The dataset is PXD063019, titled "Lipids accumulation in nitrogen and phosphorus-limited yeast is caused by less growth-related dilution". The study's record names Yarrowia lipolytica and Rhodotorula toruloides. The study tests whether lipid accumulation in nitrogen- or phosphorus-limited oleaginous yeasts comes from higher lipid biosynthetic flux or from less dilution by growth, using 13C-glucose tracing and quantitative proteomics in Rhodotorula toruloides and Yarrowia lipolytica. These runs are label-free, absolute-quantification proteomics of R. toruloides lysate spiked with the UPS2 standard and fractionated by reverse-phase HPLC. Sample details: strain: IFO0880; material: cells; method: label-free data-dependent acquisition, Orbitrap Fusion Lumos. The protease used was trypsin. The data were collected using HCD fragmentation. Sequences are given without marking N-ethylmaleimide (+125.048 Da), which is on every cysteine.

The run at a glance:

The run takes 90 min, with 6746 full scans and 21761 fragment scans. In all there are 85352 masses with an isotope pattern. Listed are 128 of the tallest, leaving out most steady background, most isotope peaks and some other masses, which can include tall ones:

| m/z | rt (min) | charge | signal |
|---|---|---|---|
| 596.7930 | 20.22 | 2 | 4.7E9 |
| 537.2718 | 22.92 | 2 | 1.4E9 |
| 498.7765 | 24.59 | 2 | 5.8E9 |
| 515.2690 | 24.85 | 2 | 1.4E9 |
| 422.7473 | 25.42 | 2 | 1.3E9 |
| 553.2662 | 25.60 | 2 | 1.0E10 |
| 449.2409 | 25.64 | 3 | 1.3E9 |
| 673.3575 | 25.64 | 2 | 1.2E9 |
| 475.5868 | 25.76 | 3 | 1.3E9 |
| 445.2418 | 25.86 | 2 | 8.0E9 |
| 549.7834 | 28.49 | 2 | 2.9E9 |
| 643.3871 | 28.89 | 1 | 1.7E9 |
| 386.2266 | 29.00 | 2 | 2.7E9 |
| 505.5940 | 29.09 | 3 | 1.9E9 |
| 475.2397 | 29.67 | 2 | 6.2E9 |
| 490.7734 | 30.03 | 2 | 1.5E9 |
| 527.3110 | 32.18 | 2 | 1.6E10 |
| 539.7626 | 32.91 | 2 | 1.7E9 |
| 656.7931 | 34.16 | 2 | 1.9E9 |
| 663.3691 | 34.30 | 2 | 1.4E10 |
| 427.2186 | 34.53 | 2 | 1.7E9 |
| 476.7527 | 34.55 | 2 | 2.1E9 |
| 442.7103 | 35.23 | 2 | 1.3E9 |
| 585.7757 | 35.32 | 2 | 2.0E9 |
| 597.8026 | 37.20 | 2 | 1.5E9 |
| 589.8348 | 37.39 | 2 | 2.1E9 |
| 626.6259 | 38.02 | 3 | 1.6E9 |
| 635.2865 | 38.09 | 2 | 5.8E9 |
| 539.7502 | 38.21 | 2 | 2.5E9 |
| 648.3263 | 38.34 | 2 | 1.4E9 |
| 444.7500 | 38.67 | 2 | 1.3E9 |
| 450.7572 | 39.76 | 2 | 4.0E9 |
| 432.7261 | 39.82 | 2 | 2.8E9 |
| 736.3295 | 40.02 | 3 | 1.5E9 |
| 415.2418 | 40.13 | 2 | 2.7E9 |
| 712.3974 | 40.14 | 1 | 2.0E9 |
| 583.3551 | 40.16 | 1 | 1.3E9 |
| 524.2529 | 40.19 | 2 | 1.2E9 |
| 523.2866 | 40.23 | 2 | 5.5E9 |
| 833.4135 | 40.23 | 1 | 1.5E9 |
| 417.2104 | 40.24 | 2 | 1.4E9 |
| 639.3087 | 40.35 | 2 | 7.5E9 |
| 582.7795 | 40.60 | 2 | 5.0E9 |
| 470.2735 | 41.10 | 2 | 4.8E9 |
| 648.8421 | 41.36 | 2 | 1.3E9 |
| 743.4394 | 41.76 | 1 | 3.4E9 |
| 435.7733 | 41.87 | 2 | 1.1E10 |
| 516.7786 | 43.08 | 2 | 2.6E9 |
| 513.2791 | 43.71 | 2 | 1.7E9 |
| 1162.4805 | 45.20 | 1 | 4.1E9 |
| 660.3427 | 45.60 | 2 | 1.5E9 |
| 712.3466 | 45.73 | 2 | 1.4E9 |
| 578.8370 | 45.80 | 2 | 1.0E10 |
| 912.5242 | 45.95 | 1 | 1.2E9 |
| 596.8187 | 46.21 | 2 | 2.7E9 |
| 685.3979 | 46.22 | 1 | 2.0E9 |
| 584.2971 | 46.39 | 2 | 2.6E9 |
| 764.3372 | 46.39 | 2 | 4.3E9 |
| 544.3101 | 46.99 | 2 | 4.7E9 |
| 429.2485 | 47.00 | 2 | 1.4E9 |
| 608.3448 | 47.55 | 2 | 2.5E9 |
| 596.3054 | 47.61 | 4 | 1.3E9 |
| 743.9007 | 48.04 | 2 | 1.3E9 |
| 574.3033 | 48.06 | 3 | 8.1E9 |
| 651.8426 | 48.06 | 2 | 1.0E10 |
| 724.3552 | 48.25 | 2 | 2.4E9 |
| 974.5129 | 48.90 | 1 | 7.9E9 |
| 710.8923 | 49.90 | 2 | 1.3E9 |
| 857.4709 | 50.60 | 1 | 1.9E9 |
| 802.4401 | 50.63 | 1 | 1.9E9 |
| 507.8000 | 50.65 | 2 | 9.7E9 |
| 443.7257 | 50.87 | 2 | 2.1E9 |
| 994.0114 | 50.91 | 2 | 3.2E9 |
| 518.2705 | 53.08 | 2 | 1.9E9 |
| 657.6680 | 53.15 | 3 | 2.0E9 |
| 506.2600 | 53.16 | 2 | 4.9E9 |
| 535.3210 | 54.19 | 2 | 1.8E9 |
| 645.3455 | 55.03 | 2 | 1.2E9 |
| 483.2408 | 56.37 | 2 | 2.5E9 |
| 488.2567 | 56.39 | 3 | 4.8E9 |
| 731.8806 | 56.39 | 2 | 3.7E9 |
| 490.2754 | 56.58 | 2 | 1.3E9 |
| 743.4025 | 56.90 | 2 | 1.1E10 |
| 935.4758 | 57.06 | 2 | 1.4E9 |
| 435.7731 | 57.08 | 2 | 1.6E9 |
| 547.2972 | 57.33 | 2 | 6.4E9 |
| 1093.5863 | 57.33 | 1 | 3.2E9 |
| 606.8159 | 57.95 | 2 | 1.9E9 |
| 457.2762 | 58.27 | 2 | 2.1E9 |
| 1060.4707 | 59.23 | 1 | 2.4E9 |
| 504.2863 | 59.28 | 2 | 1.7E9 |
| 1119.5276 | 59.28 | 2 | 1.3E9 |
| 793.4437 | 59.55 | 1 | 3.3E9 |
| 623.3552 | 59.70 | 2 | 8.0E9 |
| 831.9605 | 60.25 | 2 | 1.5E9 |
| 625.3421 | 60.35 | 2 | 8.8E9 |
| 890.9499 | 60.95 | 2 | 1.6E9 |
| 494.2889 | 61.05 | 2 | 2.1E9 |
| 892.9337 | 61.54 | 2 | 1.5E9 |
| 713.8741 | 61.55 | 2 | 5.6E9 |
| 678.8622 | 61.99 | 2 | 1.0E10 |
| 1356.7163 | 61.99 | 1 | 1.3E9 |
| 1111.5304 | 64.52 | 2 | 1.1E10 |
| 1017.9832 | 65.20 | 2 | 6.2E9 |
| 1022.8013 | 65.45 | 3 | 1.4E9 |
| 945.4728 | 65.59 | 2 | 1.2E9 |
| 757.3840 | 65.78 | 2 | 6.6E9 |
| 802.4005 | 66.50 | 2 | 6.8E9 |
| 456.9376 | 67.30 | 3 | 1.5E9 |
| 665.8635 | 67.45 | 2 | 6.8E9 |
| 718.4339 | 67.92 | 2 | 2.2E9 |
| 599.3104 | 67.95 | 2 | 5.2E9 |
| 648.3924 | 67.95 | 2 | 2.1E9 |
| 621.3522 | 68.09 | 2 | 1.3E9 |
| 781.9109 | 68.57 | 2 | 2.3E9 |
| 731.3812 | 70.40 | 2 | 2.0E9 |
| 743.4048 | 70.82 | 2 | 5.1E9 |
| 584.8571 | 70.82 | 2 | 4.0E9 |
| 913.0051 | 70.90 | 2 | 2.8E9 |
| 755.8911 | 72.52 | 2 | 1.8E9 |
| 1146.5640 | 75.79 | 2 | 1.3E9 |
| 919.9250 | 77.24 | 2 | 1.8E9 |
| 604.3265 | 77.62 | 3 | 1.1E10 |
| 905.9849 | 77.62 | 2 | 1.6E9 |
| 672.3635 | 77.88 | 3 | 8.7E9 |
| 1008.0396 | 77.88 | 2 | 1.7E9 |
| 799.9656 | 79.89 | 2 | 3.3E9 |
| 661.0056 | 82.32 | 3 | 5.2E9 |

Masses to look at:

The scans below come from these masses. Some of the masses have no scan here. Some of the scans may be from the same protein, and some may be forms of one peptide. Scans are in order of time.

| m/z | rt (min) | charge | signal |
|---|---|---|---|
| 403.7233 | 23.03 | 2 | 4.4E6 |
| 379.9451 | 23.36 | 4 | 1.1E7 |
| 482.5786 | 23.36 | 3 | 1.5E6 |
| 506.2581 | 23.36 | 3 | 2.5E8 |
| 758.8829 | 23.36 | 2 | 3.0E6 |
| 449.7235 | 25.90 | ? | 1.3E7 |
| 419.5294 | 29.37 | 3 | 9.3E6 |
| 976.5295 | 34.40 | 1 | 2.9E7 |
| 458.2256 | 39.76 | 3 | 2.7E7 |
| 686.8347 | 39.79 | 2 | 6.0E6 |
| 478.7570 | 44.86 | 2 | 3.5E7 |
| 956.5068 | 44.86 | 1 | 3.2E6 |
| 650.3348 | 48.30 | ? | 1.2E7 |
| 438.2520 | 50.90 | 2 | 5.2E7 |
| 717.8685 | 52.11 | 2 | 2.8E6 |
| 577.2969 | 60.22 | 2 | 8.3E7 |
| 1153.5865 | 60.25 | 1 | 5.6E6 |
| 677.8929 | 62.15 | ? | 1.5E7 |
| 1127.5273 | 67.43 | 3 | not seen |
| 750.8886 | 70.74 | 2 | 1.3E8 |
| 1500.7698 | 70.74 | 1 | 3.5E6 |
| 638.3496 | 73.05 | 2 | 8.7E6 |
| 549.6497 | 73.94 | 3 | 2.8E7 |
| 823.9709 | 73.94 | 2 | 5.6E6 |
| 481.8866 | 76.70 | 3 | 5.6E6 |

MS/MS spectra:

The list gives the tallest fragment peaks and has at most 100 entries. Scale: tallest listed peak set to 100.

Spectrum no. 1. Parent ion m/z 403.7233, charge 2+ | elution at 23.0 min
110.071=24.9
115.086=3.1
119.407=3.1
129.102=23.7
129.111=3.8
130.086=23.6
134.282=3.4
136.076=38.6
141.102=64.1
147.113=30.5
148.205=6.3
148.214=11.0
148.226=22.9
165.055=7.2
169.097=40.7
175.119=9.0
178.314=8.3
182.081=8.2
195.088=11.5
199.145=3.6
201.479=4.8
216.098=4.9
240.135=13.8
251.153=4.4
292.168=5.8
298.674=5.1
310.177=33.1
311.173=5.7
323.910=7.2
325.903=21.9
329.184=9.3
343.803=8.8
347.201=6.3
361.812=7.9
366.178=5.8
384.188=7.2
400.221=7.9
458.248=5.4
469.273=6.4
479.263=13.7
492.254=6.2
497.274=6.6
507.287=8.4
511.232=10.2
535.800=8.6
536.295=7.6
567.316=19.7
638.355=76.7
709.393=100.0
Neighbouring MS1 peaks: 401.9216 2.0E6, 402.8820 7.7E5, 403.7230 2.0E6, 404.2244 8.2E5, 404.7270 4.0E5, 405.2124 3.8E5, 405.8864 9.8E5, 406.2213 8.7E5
Assigned peaks:
| m/z | ion |
|---|---|
| 129.102 | y1-18 |
| 130.086 | y1-17 |
| 136.076 | Y immonium |
| 141.102 | a2 |
| 147.113 | y1 |
| 169.097 | b2 |
| 216.098 | internal AGS |
| 240.135 | b3 |
| 292.168 | y2-18 |
| 310.177 | y2 |
| 329.184 | internal AGSL |
| 366.178 | b5-18 |
| 384.188 | b5 |
| 479.263 | b6-18 |
| 497.274 | b6 |
| 567.316 | y5 |
| 638.355 | y6 |
| 709.393 | y7 |
Best hit: PAAGSLYK (confidence 99%)
From: Chitin synthase-domain containing protein (AAT19DRAFT_9711, A0A2T0A0R3)

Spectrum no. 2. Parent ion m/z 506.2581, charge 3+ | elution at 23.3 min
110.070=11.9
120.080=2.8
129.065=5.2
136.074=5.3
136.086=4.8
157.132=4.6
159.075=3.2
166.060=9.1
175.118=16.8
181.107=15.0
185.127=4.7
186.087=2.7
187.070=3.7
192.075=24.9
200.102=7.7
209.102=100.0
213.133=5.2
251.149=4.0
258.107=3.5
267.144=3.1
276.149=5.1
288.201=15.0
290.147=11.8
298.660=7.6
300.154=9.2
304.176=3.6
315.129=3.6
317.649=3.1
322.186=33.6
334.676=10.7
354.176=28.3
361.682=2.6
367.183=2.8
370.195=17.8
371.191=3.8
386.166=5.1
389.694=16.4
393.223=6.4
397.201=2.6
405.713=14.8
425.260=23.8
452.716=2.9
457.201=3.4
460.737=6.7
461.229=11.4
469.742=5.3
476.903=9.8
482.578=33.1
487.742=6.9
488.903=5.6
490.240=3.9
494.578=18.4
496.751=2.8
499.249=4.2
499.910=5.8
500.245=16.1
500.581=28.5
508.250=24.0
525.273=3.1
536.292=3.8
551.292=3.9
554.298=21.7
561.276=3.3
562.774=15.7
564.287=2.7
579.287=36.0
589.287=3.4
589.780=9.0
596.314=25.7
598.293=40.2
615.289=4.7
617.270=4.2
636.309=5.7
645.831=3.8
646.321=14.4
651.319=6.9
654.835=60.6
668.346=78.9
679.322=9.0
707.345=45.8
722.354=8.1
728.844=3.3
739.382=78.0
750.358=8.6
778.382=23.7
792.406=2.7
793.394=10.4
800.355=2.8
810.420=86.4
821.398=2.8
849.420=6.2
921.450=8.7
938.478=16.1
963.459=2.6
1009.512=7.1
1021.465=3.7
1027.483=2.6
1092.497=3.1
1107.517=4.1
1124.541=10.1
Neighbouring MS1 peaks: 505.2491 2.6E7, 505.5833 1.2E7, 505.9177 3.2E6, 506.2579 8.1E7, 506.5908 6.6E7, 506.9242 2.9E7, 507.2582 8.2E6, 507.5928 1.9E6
Assigned peaks:
| m/z | ion |
|---|---|
| 110.070 | H immonium |
| 157.132 | internal LA-28 |
| 159.075 | internal AD-28 |
| 175.118 | y1 |
| 181.107 | a2 |
| 185.127 | internal LA |
| 186.087 | internal AN |
| 187.070 | internal AD |
| 200.102 | internal AQ |
| 209.102 | b2 |
| 213.133 | y3^2 |
| 251.149 | internal HL |
| 258.107 | internal ADA |
| 288.201 | y2 |
| 290.147 | b6^2 |
| 300.154 | internal LAD |
| 304.176 | b3-18 |
| 315.129 | internal DAQ |
| 322.186 | b3 |
| 334.676 | y5^2 |
| 354.176 | b7^2 |
| 361.682 | y6-17^2 |
| 370.195 | y6^2 |
| 371.191 | internal LADA |
| 386.166 | internal ADAQ |
| 389.694 | b8^2 |
| 393.223 | b4 |
| 397.201 | y7-17^2 |
| 405.713 | y7^2 |
| 425.260 | y3 |
| 460.737 | y8-18^2 |
| 461.229 | y8-17^2 |
| 469.742 | y8^2 |
| 482.578 | y13^3 |
| 490.240 | b5-18 |
| 496.751 | y9-17^2 |
| 500.581 | parent-17^3 |
| 508.250 | b5 |
| 536.292 | y4-18 |
| 551.292 | a6 |
| 554.298 | y4 |
| 561.276 | b6-18 |
| 562.774 | y10^2 |
| 579.287 | b6 |
| 589.287 | y11-18^2 |
| 589.780 | y11-17^2 |
| 598.293 | y11^2 |
| 615.289 | b12^2 |
| 645.831 | y12-18^2 |
| 646.321 | y12-17^2 |
| 651.319 | y5-17 |
| 654.835 | y12^2 |
| 668.346 | y5 |
| 707.345 | b7 |
| 722.354 | y6-17 |
| 739.382 | y6 |
| 778.382 | b8 |
| 792.406 | y7-18 |
| 793.394 | y7-17 |
| 810.420 | y7 |
| 849.420 | b9 |
| 921.450 | y8-17 |
| 938.478 | y8 |
| 963.459 | b10 |
| 1009.512 | y9 |
| 1092.497 | b11 |
| 1107.517 | y10-17 |
| 1124.541 | y10 |
Best hit: AHLADAQAANEHLR (confidence 99%)
From: type I protein arginine methyltransferase (Rt10032_c10g4330, A0A511KIU7)

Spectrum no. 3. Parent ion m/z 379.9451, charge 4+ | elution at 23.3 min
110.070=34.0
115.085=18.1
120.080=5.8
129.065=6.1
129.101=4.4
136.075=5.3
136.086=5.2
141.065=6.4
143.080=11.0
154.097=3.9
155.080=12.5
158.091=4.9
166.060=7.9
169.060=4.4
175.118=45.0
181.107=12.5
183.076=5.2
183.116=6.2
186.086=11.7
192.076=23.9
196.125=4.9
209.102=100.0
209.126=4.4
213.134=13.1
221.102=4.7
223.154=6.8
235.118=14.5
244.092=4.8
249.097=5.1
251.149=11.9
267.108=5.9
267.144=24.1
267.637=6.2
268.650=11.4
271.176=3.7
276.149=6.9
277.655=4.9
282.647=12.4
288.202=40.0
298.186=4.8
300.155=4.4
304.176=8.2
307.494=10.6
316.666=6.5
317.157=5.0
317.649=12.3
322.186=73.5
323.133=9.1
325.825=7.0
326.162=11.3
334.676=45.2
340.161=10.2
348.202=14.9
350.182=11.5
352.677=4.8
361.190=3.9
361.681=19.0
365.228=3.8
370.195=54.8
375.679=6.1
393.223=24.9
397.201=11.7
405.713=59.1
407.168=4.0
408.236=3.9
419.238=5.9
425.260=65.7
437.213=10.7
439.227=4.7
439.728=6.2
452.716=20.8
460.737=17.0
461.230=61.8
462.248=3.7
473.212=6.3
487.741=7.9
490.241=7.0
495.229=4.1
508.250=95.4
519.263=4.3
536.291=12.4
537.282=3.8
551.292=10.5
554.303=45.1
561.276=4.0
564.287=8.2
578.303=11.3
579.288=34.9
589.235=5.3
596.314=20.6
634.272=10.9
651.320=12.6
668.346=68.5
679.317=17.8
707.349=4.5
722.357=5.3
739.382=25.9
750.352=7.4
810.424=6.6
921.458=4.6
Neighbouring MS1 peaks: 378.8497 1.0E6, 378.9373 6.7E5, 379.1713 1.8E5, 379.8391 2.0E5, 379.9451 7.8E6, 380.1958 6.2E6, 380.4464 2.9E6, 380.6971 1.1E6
Same neutral mass as scan 2, in a different charge state and at about the same time. Recurring here: that scan's y3^2, y4, y5, y5^2, y6, y6^2, y7 and y7^2.
Assigned peaks:
| m/z | ion |
|---|---|
| 110.070 | H immonium |
| 115.085 | internal AA-28 |
| 143.080 | internal AA |
| 158.091 | y1-17 |
| 175.118 | y1 |
| 181.107 | a2 |
| 186.086 | internal AN |
| 209.102 | b2 |
| 213.134 | y3^2 |
| 223.154 | internal HL-28 |
| 244.092 | internal NE |
| 249.097 | internal EH-18 |
| 251.149 | internal HL |
| 267.108 | internal EH |
| 268.650 | y4-18^2 |
| 271.176 | y2-17 |
| 277.655 | y4^2 |
| 288.202 | y2 |
| 300.155 | internal LAD |
| 304.176 | b3-18 |
| 322.186 | b3 |
| 326.162 | y5-17^2 |
| 334.676 | y5^2 |
| 361.190 | y6-18^2 |
| 361.681 | y6-17^2 |
| 365.228 | a4 |
| 370.195 | y6^2 |
| 393.223 | b4 |
| 397.201 | y7-17^2 |
| 405.713 | y7^2 |
| 408.236 | y3-17 |
| 425.260 | y3 |
| 437.213 | internal HLAD |
| 460.737 | y8-18^2 |
| 461.230 | y8-17^2 |
| 490.241 | b5-18 |
| 508.250 | b5 |
| 536.291 | y4-18 |
| 537.282 | y4-17 |
| 551.292 | a6 |
| 554.303 | y4 |
| 561.276 | b6-18 |
| 579.288 | b6 |
| 651.320 | y5-17 |
| 668.346 | y5 |
| 707.349 | b7 |
| 722.357 | y6-17 |
| 739.382 | y6 |
| 810.424 | y7 |
| 921.458 | y8-17 |
Best hit: AHLADAQAANEHLR (confidence 99%)
From: type I protein arginine methyltransferase (Rt10032_c10g4330, A0A511KIU7)

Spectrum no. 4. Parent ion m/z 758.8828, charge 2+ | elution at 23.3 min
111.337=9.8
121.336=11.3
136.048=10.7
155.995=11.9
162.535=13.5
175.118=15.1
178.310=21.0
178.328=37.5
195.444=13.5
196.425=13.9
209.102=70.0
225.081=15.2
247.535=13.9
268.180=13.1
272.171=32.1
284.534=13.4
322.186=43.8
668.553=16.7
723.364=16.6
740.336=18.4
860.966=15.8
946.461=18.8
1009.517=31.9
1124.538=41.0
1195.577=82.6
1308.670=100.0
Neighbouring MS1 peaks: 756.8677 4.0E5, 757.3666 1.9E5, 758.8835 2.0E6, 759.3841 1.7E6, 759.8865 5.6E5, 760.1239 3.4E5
Same neutral mass as scan 3, at another charge and at about the same time. Recurring here: that scan's b2, b3 and y1.
Assigned peaks:
| m/z | ion |
|---|---|
| 175.118 | y1 |
| 209.102 | b2 |
| 322.186 | b3 |
| 723.364 | y13^2 |
| 1009.517 | y9 |
| 1124.538 | y10 |
| 1195.577 | y11 |
| 1308.670 | y12 |
Best hit: AHLADAQAANEHLR (confidence 90%)
From: type I protein arginine methyltransferase (Rt10032_c10g4330, A0A511KIU7)

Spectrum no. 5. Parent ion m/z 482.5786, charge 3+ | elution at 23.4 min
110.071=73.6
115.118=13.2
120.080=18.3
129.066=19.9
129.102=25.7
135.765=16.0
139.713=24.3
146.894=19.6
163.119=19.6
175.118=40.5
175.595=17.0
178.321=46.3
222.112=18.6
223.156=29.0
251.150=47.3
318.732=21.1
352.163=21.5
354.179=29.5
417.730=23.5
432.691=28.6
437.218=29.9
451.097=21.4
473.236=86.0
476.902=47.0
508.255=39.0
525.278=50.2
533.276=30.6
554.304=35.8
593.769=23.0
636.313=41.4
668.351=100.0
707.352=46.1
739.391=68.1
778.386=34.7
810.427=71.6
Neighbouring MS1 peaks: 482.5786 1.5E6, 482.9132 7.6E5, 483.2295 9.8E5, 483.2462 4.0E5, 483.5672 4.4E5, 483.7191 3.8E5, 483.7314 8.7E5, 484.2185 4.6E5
Relative to scan 3, the neutral mass is about 71.04 Da lighter. The two peak together, so the shorter may have broken off the longer in the ion source. Recurring here: that scan's y1, y4, y5, y6 and y7. Moved by the same mass: that scan's b3 to 251.150 (b2 here), b5 to 437.218 (b4 here), b6 to 508.255 (b5 here), b7 to 636.313 (b6 here).
Assigned peaks:
| m/z | ion |
|---|---|
| 110.071 | H immonium |
| 175.118 | y1 |
| 223.156 | a2 |
| 251.150 | b2 |
| 354.179 | b7^2 |
| 437.218 | b4 |
| 476.902 | parent-17^3 |
| 508.255 | b5 |
| 554.304 | y4 |
| 636.313 | b6 |
| 668.351 | y5 |
| 707.352 | b7 |
| 739.391 | y6 |
| 778.386 | b8 |
| 810.427 | y7 |
Best hit: HLADAQAANEHLR (confidence 99%)
From: type I protein arginine methyltransferase (Rt10032_c10g4330, A0A511KIU7)

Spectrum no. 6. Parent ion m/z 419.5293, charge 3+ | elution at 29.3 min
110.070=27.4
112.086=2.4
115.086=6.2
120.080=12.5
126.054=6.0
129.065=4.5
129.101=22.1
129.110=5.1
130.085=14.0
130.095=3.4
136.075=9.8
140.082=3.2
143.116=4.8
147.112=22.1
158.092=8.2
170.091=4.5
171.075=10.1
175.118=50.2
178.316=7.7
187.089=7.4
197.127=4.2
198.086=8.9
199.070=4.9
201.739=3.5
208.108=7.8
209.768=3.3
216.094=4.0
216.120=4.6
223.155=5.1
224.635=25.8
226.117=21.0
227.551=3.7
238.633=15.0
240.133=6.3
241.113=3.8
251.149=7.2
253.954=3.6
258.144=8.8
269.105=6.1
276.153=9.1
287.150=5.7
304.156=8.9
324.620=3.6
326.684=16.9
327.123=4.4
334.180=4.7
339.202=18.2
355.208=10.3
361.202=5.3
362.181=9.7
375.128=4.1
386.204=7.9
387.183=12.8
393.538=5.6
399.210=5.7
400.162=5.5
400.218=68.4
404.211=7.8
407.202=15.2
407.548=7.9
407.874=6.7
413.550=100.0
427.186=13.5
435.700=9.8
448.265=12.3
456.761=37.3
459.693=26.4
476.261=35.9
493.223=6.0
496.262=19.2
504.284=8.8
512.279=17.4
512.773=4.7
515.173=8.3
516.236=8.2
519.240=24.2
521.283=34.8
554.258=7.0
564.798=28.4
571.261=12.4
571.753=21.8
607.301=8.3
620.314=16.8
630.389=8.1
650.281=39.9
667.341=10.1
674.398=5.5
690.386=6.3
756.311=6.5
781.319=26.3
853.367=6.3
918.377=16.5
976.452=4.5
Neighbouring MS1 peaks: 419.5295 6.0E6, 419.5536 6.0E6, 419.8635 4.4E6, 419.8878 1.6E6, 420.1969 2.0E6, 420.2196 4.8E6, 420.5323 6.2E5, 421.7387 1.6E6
Assigned peaks:
| m/z | ion |
|---|---|
| 110.070 | H immonium |
| 129.101 | y1-18 |
| 130.085 | y1-17 |
| 147.112 | y1 |
| 208.108 | b2-18 |
| 226.117 | b2 |
| 238.633 | b4^2 |
| 258.144 | y2-18 |
| 276.153 | y2 |
| 304.156 | b5^2 |
| 339.202 | b3 |
| 386.204 | y3-18 |
| 387.183 | y3-17 |
| 404.211 | y3 |
| 427.186 | b7^2 |
| 448.265 | a4 |
| 459.693 | y7^2 |
| 476.261 | b4 |
| 515.173 | internal HMMD |
| 516.236 | y8^2 |
| 519.240 | y4 |
| 571.261 | y9-18^2 |
| 571.753 | y9-17^2 |
| 607.301 | b5 |
| 650.281 | y5 |
| 781.319 | y6 |
| 853.367 | b7 |
| 918.377 | y7 |
Best hit: PQLHMMDQEK (confidence 99%)
From: DNA replication licensing factor MCM2 (FGENESH: predicted gene_10.145, A0A0K3CL78)

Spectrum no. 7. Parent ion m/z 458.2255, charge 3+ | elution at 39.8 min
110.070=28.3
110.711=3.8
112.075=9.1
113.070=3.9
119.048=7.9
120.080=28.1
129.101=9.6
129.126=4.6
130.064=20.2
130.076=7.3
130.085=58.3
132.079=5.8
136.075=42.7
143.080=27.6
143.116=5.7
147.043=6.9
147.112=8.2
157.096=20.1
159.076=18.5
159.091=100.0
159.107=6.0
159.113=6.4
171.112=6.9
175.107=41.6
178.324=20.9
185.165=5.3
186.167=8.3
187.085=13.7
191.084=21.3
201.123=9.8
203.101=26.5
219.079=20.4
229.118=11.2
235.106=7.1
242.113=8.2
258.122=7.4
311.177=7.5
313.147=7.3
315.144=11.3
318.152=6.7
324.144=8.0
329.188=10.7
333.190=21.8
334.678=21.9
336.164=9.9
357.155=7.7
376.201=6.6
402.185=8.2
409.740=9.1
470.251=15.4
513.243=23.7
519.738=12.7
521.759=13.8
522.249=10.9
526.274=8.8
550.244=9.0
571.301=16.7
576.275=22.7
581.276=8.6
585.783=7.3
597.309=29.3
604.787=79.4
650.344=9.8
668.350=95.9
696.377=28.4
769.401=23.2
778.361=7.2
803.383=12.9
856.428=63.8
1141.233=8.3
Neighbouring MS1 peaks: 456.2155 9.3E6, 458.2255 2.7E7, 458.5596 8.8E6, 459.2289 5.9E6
Assigned peaks:
| m/z | ion |
|---|---|
| 110.070 | H immonium |
| 129.101 | y1-18 |
| 130.085 | y1-17 |
| 147.112 | y1 |
| 159.076 | internal TG |
| 159.091 | W immonium |
| 175.107 | a2 |
| 203.101 | b2 |
| 242.113 | b3-18 |
| 258.122 | internal AW |
| 313.147 | b4-18 |
| 315.144 | internal GAW |
| 318.152 | internal PTH-18 |
| 324.144 | internal HW |
| 333.190 | y2 |
| 334.678 | y5^2 |
| 336.164 | internal PTH |
| 376.201 | y6-18^2 |
| 470.251 | y3 |
| 513.243 | y8-17^2 |
| 521.759 | y8^2 |
| 571.301 | y4 |
| 585.783 | y10^2 |
| 650.344 | y5-18 |
| 668.350 | y5 |
| 769.401 | y6 |
| 856.428 | y7 |
Best hit: TTGAWSTPTHWK (confidence 99%)
From: type I protein arginine methyltransferase (Rt10032_c10g4330, A0A511KIU7)

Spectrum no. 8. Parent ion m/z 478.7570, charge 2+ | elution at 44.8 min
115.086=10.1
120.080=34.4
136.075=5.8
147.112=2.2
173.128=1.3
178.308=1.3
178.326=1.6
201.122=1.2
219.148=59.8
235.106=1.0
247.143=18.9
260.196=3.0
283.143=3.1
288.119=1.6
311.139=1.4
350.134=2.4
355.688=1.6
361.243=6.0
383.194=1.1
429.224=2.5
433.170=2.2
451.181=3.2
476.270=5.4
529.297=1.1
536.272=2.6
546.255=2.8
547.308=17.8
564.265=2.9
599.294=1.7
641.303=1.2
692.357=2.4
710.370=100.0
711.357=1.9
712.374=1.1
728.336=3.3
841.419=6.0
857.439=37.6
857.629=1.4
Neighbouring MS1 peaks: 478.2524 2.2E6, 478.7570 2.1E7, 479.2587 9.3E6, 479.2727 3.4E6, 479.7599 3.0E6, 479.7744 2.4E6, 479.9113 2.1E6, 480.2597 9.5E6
Assigned peaks:
| m/z | ion |
|---|---|
| 120.080 | F immonium |
| 136.075 | Y immonium |
| 147.112 | y1 |
| 219.148 | a2 |
| 235.106 | internal YA |
| 247.143 | b2 |
| 260.196 | y2 |
| 283.143 | internal FY-28 |
| 288.119 | internal ADT |
| 311.139 | internal FY |
| 350.134 | internal YAD |
| 355.688 | y6^2 |
| 361.243 | y3 |
| 429.224 | y7^2 |
| 451.181 | internal YADT |
| 476.270 | y4 |
| 529.297 | y5-18 |
| 547.308 | y5 |
| 692.357 | y6-18 |
| 710.370 | y6 |
| 857.439 | y7 |
Best hit: VFYADTLK (confidence 99%)
From: BY PROTMAP: gi|342319659|gb|EGU11606.1| WD-repeat-containing protein [Rhodotorula glutinis ATCC 204091] (FGENESH: predicted gene_6.259, A0A0K3CJV1)

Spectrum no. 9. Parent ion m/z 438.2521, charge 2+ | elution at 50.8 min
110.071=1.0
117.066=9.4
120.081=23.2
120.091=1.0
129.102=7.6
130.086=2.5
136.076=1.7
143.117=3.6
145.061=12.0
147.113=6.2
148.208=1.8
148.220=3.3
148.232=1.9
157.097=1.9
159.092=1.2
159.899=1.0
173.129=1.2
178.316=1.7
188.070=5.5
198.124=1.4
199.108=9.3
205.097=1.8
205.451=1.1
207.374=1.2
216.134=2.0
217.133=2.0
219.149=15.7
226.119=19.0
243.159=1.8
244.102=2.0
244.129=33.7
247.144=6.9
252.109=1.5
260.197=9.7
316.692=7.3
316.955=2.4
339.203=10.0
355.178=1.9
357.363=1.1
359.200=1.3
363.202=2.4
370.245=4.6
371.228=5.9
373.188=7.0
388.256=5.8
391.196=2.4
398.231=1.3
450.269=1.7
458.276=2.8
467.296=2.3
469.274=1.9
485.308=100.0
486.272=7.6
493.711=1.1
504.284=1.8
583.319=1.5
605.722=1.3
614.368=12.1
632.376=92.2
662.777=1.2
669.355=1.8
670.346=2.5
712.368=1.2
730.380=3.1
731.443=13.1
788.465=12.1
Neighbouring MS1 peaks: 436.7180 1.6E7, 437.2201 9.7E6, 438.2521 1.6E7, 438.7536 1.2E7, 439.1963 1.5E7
Assigned peaks:
| m/z | ion |
|---|---|
| 117.066 | a2 |
| 120.081 | F immonium |
| 129.102 | y1-18 |
| 130.086 | y1-17 |
| 145.061 | b2 |
| 147.113 | y1 |
| 157.097 | internal GV |
| 216.134 | a3 |
| 219.149 | internal VF-28 |
| 226.119 | b3-18 |
| 243.159 | y4^2 |
| 244.129 | b3 |
| 247.144 | internal VF |
| 260.197 | y2 |
| 316.692 | y5^2 |
| 339.203 | internal PQL |
| 363.202 | a4 |
| 370.245 | y3-18 |
| 371.228 | y3-17 |
| 373.188 | b4-18 |
| 388.256 | y3 |
| 391.196 | b4 |
| 467.296 | y4-18 |
| 485.308 | y4 |
| 486.272 | internal FPQL |
| 632.376 | y5 |
| 712.368 | b7-17 |
| 731.443 | y6 |
| 788.465 | y7 |
Best hit: SGVFPQLK (confidence 99%)
From: DNA replication licensing factor MCM2 (FGENESH: predicted gene_10.145, A0A0K3CL78)

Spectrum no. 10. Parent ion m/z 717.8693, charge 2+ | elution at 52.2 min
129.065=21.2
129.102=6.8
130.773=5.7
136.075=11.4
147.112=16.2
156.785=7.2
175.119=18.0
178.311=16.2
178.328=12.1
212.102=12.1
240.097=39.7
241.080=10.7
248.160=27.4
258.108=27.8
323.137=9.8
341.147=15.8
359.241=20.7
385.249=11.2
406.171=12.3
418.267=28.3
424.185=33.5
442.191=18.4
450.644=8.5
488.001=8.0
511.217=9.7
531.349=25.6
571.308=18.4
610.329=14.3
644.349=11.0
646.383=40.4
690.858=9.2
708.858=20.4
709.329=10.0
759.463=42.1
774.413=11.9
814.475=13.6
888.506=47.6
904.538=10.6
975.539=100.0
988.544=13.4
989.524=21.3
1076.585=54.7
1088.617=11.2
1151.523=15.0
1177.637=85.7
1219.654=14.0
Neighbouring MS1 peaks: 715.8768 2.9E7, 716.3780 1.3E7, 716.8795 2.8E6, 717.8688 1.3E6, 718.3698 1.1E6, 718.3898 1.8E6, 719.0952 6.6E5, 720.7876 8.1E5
Assigned peaks:
| m/z | ion |
|---|---|
| 129.102 | y1-18 |
| 147.112 | y1 |
| 240.097 | b2-18 |
| 241.080 | b2-17 |
| 248.160 | y2 |
| 258.108 | b2 |
| 341.147 | b3-18 |
| 418.267 | y4 |
| 442.191 | b4-18 |
| 531.349 | y5 |
| 644.349 | y12-18^2 |
| 646.383 | y6 |
| 708.858 | parent-18^2 |
| 759.463 | y7 |
| 888.506 | y8 |
| 975.539 | y9 |
| 1076.585 | y10 |
| 1177.637 | y11 |
Best hit: EQTTSEIDLGITK (confidence 99%)
From: Chitin synthase-domain containing protein (AAT19DRAFT_9711, A0A2T0A0R3)

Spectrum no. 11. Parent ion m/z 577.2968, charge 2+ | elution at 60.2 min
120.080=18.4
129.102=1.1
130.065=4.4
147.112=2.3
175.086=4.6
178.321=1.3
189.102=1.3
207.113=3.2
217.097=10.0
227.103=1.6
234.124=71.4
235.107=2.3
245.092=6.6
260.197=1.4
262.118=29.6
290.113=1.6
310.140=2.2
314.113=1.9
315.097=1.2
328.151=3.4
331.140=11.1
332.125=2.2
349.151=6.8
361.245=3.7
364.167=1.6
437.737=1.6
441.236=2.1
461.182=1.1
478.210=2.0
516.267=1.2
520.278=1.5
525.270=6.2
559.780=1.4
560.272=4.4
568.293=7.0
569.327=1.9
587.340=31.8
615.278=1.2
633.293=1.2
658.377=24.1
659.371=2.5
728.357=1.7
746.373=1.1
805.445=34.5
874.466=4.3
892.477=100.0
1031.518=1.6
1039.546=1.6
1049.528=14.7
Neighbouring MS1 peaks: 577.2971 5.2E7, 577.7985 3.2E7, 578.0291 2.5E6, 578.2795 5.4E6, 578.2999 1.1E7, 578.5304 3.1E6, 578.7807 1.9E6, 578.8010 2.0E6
Assigned peaks:
| m/z | ion |
|---|---|
| 120.080 | F immonium |
| 129.102 | y1-18 |
| 147.112 | y1 |
| 207.113 | internal FS-28 |
| 217.097 | internal FS-18 |
| 227.103 | internal PE |
| 234.124 | a2 |
| 235.107 | internal FS |
| 245.092 | b2-17 |
| 260.197 | y2 |
| 262.118 | b2 |
| 310.140 | internal PET-18 |
| 328.151 | internal PET |
| 331.140 | b3-18 |
| 332.125 | b3-17 |
| 349.151 | b3 |
| 361.245 | y3 |
| 437.737 | y8-18^2 |
| 441.236 | internal PETL |
| 478.210 | b4-18 |
| 520.278 | y9^2 |
| 568.293 | parent-18^2 |
| 569.327 | y5-18 |
| 587.340 | y5 |
| 658.377 | y6 |
| 805.445 | y7 |
| 874.466 | y8-18 |
| 892.477 | y8 |
| 1039.546 | y9 |
Best hit: NFSFAPETLK (confidence 99%)
From: BY PROTMAP: gi|342319659|gb|EGU11606.1| WD-repeat-containing protein [Rhodotorula glutinis ATCC 204091] (FGENESH: predicted gene_6.259, A0A0K3CJV1)

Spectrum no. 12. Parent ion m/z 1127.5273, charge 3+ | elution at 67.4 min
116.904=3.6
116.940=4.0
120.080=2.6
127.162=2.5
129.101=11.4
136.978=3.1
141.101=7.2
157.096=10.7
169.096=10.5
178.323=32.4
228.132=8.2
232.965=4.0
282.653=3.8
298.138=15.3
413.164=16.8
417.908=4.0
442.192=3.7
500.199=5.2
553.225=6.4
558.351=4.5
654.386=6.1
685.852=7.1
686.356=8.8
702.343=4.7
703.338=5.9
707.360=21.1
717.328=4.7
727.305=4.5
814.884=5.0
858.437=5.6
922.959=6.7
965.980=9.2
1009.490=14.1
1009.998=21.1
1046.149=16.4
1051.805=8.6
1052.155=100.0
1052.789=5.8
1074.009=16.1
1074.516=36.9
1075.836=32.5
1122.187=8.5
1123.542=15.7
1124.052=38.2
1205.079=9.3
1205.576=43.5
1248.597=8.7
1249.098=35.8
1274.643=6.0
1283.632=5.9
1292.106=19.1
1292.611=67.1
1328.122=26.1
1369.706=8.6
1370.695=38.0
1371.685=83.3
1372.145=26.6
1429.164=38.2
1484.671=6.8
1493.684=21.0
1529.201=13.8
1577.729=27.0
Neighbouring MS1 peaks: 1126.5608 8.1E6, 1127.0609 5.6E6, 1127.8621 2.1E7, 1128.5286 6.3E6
Assigned peaks:
| m/z | ion |
|---|---|
| 120.080 | F immonium |
| 129.101 | a2 |
| 157.096 | b2 |
| 228.132 | b3 |
| 707.360 | y6 |
| 858.437 | y16^2 |
| 965.980 | y19^2 |
| 1009.490 | y20^2 |
| 1009.998 | y20^2 iso1 |
| 1074.009 | y21^2 |
| 1074.516 | y21^2 iso1 |
| 1123.542 | y22^2 |
| 1124.052 | y22^2 iso1 |
| 1205.079 | y23^2 |
| 1248.597 | y24^2 |
| 1292.106 | y25^2 |
| 1484.671 | y29-17^2 |
Best hit: GVAPAEDSASSYVESSGASSVVNGPRPDGAWFAR (confidence 90%)
From: Chitin synthase-domain containing protein (AAT19DRAFT_9711, A0A2T0A0R3)

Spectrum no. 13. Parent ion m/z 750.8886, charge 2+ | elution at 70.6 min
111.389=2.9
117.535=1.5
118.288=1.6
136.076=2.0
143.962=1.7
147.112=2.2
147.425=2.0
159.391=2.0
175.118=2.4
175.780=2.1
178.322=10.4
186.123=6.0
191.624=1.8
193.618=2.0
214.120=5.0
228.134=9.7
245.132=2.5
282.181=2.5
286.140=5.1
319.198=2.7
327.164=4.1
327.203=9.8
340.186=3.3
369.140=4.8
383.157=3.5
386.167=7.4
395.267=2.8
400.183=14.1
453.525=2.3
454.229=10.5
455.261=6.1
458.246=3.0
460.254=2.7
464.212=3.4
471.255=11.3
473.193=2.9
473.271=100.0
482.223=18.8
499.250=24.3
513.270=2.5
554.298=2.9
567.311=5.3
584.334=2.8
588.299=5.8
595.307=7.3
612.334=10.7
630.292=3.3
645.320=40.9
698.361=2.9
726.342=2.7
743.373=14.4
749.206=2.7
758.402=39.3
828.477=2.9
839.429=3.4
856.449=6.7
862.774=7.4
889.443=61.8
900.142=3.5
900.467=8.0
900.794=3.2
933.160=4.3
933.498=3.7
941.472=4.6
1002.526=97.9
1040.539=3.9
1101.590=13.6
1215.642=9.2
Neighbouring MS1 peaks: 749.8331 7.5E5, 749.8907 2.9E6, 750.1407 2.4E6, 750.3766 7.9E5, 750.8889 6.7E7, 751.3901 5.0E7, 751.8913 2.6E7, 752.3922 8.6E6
Assigned peaks:
| m/z | ion |
|---|---|
| 147.112 | y1 |
| 186.123 | internal NV-28 |
| 214.120 | internal NV |
| 228.134 | internal IN |
| 245.132 | internal LM |
| 286.140 | b3 |
| 319.198 | y3 |
| 327.164 | internal PGTA |
| 327.203 | internal INV |
| 383.157 | b4-17 |
| 400.183 | b4 |
| 455.261 | y5-18 |
| 458.246 | internal NVLM |
| 471.255 | a5 |
| 473.271 | y5 |
| 482.223 | b5-17 |
| 499.250 | b5 |
| 588.299 | y6 |
| 595.307 | b6-17 |
| 612.334 | b6 |
| 645.320 | y7 |
| 726.342 | b7-17 |
| 743.373 | b7 |
| 758.402 | y8 |
| 839.429 | b8-17 |
| 856.449 | b8 |
| 889.443 | y9 |
| 1002.526 | y10 |
| 1101.590 | y11 |
| 1215.642 | y12 |
Best hit: GDINVLMLGDPGTAK (confidence 99%)
From: DNA replication licensing factor MCM2 (FGENESH: predicted gene_10.145, A0A0K3CL78)

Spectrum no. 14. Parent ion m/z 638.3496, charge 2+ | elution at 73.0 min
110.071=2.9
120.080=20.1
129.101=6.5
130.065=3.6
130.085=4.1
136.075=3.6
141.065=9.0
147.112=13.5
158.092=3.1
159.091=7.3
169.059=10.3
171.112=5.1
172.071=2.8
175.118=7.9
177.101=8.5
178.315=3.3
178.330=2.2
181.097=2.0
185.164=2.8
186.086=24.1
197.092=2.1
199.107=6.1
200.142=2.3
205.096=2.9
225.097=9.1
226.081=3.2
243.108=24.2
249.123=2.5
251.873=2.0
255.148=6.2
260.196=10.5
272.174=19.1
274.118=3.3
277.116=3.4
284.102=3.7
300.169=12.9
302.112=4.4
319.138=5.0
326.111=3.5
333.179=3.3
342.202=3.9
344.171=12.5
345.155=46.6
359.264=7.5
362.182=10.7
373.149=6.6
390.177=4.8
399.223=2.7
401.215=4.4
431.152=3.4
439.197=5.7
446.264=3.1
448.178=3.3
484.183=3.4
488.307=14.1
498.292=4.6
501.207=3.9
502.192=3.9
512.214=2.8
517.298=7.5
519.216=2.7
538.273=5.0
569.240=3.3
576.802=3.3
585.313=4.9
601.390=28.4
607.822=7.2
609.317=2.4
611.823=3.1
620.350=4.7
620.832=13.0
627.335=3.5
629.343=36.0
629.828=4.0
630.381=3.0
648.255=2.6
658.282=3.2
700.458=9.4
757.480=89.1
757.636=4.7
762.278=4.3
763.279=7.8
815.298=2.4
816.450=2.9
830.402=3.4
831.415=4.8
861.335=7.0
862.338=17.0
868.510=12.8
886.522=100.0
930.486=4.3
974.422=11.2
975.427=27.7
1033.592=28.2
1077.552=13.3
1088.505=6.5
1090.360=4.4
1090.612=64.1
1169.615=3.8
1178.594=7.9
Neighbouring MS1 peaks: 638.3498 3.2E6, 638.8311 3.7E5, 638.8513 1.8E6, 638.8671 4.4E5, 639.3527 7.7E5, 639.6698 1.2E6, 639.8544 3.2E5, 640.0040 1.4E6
Assigned peaks:
| m/z | ion |
|---|---|
| 120.080 | F immonium |
| 129.101 | y1-18 |
| 130.085 | y1-17 |
| 147.112 | y1 |
| 158.092 | a2 |
| 169.059 | b2-17 |
| 172.071 | internal NG |
| 177.101 | internal GF-28 |
| 186.086 | b2 |
| 205.096 | internal GF |
| 225.097 | b3-18 |
| 226.081 | b3-17 |
| 243.108 | b3 |
| 249.123 | internal FE-28 |
| 260.196 | y2 |
| 277.116 | internal FE |
| 319.138 | internal NGF |
| 342.202 | internal VIE |
| 359.264 | y3 |
| 362.182 | a4 |
| 373.149 | b4-17 |
| 390.177 | b4 |
| 399.223 | internal EGVI |
| 488.307 | y4 |
| 501.207 | b5-18 |
| 502.192 | b5-17 |
| 517.298 | y9^2 |
| 519.216 | b5 |
| 601.390 | y5 |
| 629.343 | parent-18^2 |
| 658.282 | b7-17 |
| 700.458 | y6 |
| 757.480 | y7 |
| 868.510 | y8-18 |
| 886.522 | y8 |
| 1033.592 | y9 |
| 1090.612 | y10 |
Best hit: ANGFEGVIEVIK (confidence 99%)
From: type I protein arginine methyltransferase (Rt10032_c10g4330, A0A511KIU7)

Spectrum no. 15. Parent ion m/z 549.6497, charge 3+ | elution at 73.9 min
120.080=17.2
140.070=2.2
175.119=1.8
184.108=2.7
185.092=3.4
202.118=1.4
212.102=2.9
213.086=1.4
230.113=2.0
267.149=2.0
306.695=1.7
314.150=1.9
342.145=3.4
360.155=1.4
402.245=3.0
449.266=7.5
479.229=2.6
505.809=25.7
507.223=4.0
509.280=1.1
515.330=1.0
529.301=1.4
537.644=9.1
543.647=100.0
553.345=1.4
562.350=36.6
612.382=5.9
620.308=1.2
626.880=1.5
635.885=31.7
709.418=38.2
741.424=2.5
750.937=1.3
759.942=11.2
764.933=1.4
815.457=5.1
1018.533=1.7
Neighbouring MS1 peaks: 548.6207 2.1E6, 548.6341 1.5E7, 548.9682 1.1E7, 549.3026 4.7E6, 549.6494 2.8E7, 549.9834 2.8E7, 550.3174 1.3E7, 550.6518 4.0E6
Assigned peaks:
| m/z | ion |
|---|---|
| 120.080 | F immonium |
| 175.119 | y1 |
| 202.118 | a2 |
| 212.102 | b2-18 |
| 213.086 | b2-17 |
| 230.113 | b2 |
| 306.695 | y5^2 |
| 360.155 | b3-17 |
| 402.245 | y3 |
| 449.266 | y7^2 |
| 505.809 | y8^2 |
| 507.223 | b4-17 |
| 509.280 | b8-18^2 |
| 515.330 | y4 |
| 543.647 | parent-18^3 |
| 553.345 | y9-18^2 |
| 562.350 | y9^2 |
| 612.382 | y5 |
| 620.308 | b5-17 |
| 626.880 | y10-18^2 |
| 635.885 | y10^2 |
| 709.418 | y11^2 |
| 741.424 | y6 |
| 750.937 | y12-18^2 |
| 759.942 | y12^2 |
| 1018.533 | b8-17 |
Best hit: QTFFLLREPIQVR (confidence 99%)
From: type I protein arginine methyltransferase (Rt10032_c10g4330, A0A511KIU7)

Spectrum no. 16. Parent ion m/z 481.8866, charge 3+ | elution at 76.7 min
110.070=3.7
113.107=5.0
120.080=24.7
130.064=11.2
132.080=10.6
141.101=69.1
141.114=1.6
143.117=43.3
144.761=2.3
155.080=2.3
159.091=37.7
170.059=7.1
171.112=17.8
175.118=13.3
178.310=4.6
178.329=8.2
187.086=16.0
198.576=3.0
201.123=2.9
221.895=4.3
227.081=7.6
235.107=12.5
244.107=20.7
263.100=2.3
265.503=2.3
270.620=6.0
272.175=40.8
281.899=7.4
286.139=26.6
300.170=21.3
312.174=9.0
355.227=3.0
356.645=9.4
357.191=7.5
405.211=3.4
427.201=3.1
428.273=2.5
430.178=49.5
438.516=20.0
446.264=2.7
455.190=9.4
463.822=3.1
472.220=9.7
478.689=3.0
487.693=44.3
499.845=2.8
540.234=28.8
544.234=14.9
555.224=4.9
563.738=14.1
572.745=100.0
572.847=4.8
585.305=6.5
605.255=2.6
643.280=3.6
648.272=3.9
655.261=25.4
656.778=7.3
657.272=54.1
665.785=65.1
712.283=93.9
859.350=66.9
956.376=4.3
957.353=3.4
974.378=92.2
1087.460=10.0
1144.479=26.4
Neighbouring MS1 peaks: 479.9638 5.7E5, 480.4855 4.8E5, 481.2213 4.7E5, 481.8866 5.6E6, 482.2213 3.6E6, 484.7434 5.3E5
Assigned peaks:
| m/z | ion |
|---|---|
| 110.070 | H immonium |
| 120.080 | F immonium |
| 143.117 | internal GL-28 |
| 159.091 | W immonium |
| 171.112 | internal GL |
| 175.118 | y1 |
| 235.107 | internal DF-28 |
| 244.107 | internal WG |
| 263.100 | internal DF |
| 270.620 | y3^2 |
| 272.175 | a2 |
| 286.139 | internal GLD |
| 300.170 | b2 |
| 312.174 | y2 |
| 356.645 | y5^2 |
| 357.191 | b3 |
| 430.178 | y6^2 |
| 472.220 | internal WGLD |
| 478.689 | y7-18^2 |
| 487.693 | y7^2 |
| 540.234 | y3 |
| 544.234 | y8^2 |
| 563.738 | y9-18^2 |
| 572.745 | y9^2 |
| 585.305 | b5 |
| 655.261 | y4 |
| 656.778 | y10-18^2 |
| 657.272 | y10-17^2 |
| 665.785 | y10^2 |
| 712.283 | y5 |
| 859.350 | y6 |
| 957.353 | y7-17 |
| 974.378 | y7 |
| 1087.460 | y8 |
| 1144.479 | y9 |
Best hit: IWGLDFGDCHR (confidence 99%)
From: BY PROTMAP: gi|342319659|gb|EGU11606.1| WD-repeat-containing protein [Rhodotorula glutinis ATCC 204091] (FGENESH: predicted gene_6.259, A0A0K3CJV1)

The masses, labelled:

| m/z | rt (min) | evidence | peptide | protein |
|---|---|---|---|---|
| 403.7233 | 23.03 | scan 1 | PAAGSLYK | Chitin synthase-domain containing protein (A0A2T0A0R3) |
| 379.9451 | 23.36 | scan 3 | AHLADAQAANEHLR | type I protein arginine methyltransferase (A0A511KIU7) |
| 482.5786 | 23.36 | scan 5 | HLADAQAANEHLR | type I protein arginine methyltransferase (A0A511KIU7) |
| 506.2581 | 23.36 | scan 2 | AHLADAQAANEHLR | type I protein arginine methyltransferase (A0A511KIU7) |
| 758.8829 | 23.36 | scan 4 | AHLADAQAANEHLR | type I protein arginine methyltransferase (A0A511KIU7) |
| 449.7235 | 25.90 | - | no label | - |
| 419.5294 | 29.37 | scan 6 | PQLHMMDQEK | DNA replication licensing factor MCM2 (A0A0K3CL78) |
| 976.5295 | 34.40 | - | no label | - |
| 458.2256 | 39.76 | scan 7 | TTGAWSTPTHWK | type I protein arginine methyltransferase (A0A511KIU7) |
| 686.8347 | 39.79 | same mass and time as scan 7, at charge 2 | TTGAWSTPTHWK | type I protein arginine methyltransferase (A0A511KIU7) |
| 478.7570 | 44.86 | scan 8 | VFYADTLK | BY PROTMAP: gi|342319659|gb|EGU11606.1| WD-repeat-containing protein [Rhodotorula glutinis ATCC 204091] (A0A0K3CJV1) |
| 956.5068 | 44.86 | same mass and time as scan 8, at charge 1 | VFYADTLK | BY PROTMAP: gi|342319659|gb|EGU11606.1| WD-repeat-containing protein [Rhodotorula glutinis ATCC 204091] (A0A0K3CJV1) |
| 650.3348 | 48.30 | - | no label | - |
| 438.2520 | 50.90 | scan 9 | SGVFPQLK | DNA replication licensing factor MCM2 (A0A0K3CL78) |
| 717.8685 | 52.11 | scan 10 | EQTTSEIDLGITK | Chitin synthase-domain containing protein (A0A2T0A0R3) |
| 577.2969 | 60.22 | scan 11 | NFSFAPETLK | BY PROTMAP: gi|342319659|gb|EGU11606.1| WD-repeat-containing protein [Rhodotorula glutinis ATCC 204091] (A0A0K3CJV1) |
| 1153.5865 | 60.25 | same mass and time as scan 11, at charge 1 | NFSFAPETLK | BY PROTMAP: gi|342319659|gb|EGU11606.1| WD-repeat-containing protein [Rhodotorula glutinis ATCC 204091] (A0A0K3CJV1) |
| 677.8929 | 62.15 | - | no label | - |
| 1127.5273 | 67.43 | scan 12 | GVAPAEDSASSYVESSGASSVVNGPRPDGAWFAR | Chitin synthase-domain containing protein (A0A2T0A0R3) |
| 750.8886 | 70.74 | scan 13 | GDINVLMLGDPGTAK | DNA replication licensing factor MCM2 (A0A0K3CL78) |
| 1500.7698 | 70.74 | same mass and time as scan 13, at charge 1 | GDINVLMLGDPGTAK | DNA replication licensing factor MCM2 (A0A0K3CL78) |
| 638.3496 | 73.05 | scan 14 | ANGFEGVIEVIK | type I protein arginine methyltransferase (A0A511KIU7) |
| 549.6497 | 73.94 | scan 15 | QTFFLLREPIQVR | type I protein arginine methyltransferase (A0A511KIU7) |
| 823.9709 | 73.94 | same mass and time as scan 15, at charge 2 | QTFFLLREPIQVR | type I protein arginine methyltransferase (A0A511KIU7) |
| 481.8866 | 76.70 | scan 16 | IWGLDFGDCHR | BY PROTMAP: gi|342319659|gb|EGU11606.1| WD-repeat-containing protein [Rhodotorula glutinis ATCC 204091] (A0A0K3CJV1) |

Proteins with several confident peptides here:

- Scans 1, 10 and 12: 3 peptides of Chitin synthase-domain containing protein (AAT19DRAFT_9711, A0A2T0A0R3). These scans cover residues 434-441, 797-809 and 974-1007 of its 1008 residues.
- Scans 2, 3, 4, 5, 7, 14 and 15: 5 peptides of type I protein arginine methyltransferase (Rt10032_c10g4330, A0A511KIU7). These scans cover residues 160-173, 303-314 and 497-521 of its 568 residues.
- Scans 6, 9 and 13: 3 peptides of DNA replication licensing factor MCM2 (FGENESH: predicted gene_10.145, A0A0K3CL78). These scans cover residues 299-306, 498-512 and 709-718 of its 880 residues.
- Scans 8, 11 and 16: 3 peptides of BY PROTMAP: gi|342319659|gb|EGU11606.1| WD-repeat-containing protein [Rhodotorula glutinis ATCC 204091] (FGENESH: predicted gene_6.259, A0A0K3CJV1). These scans cover residues 402-411, 622-629 and 664-674 of its 2125 residues.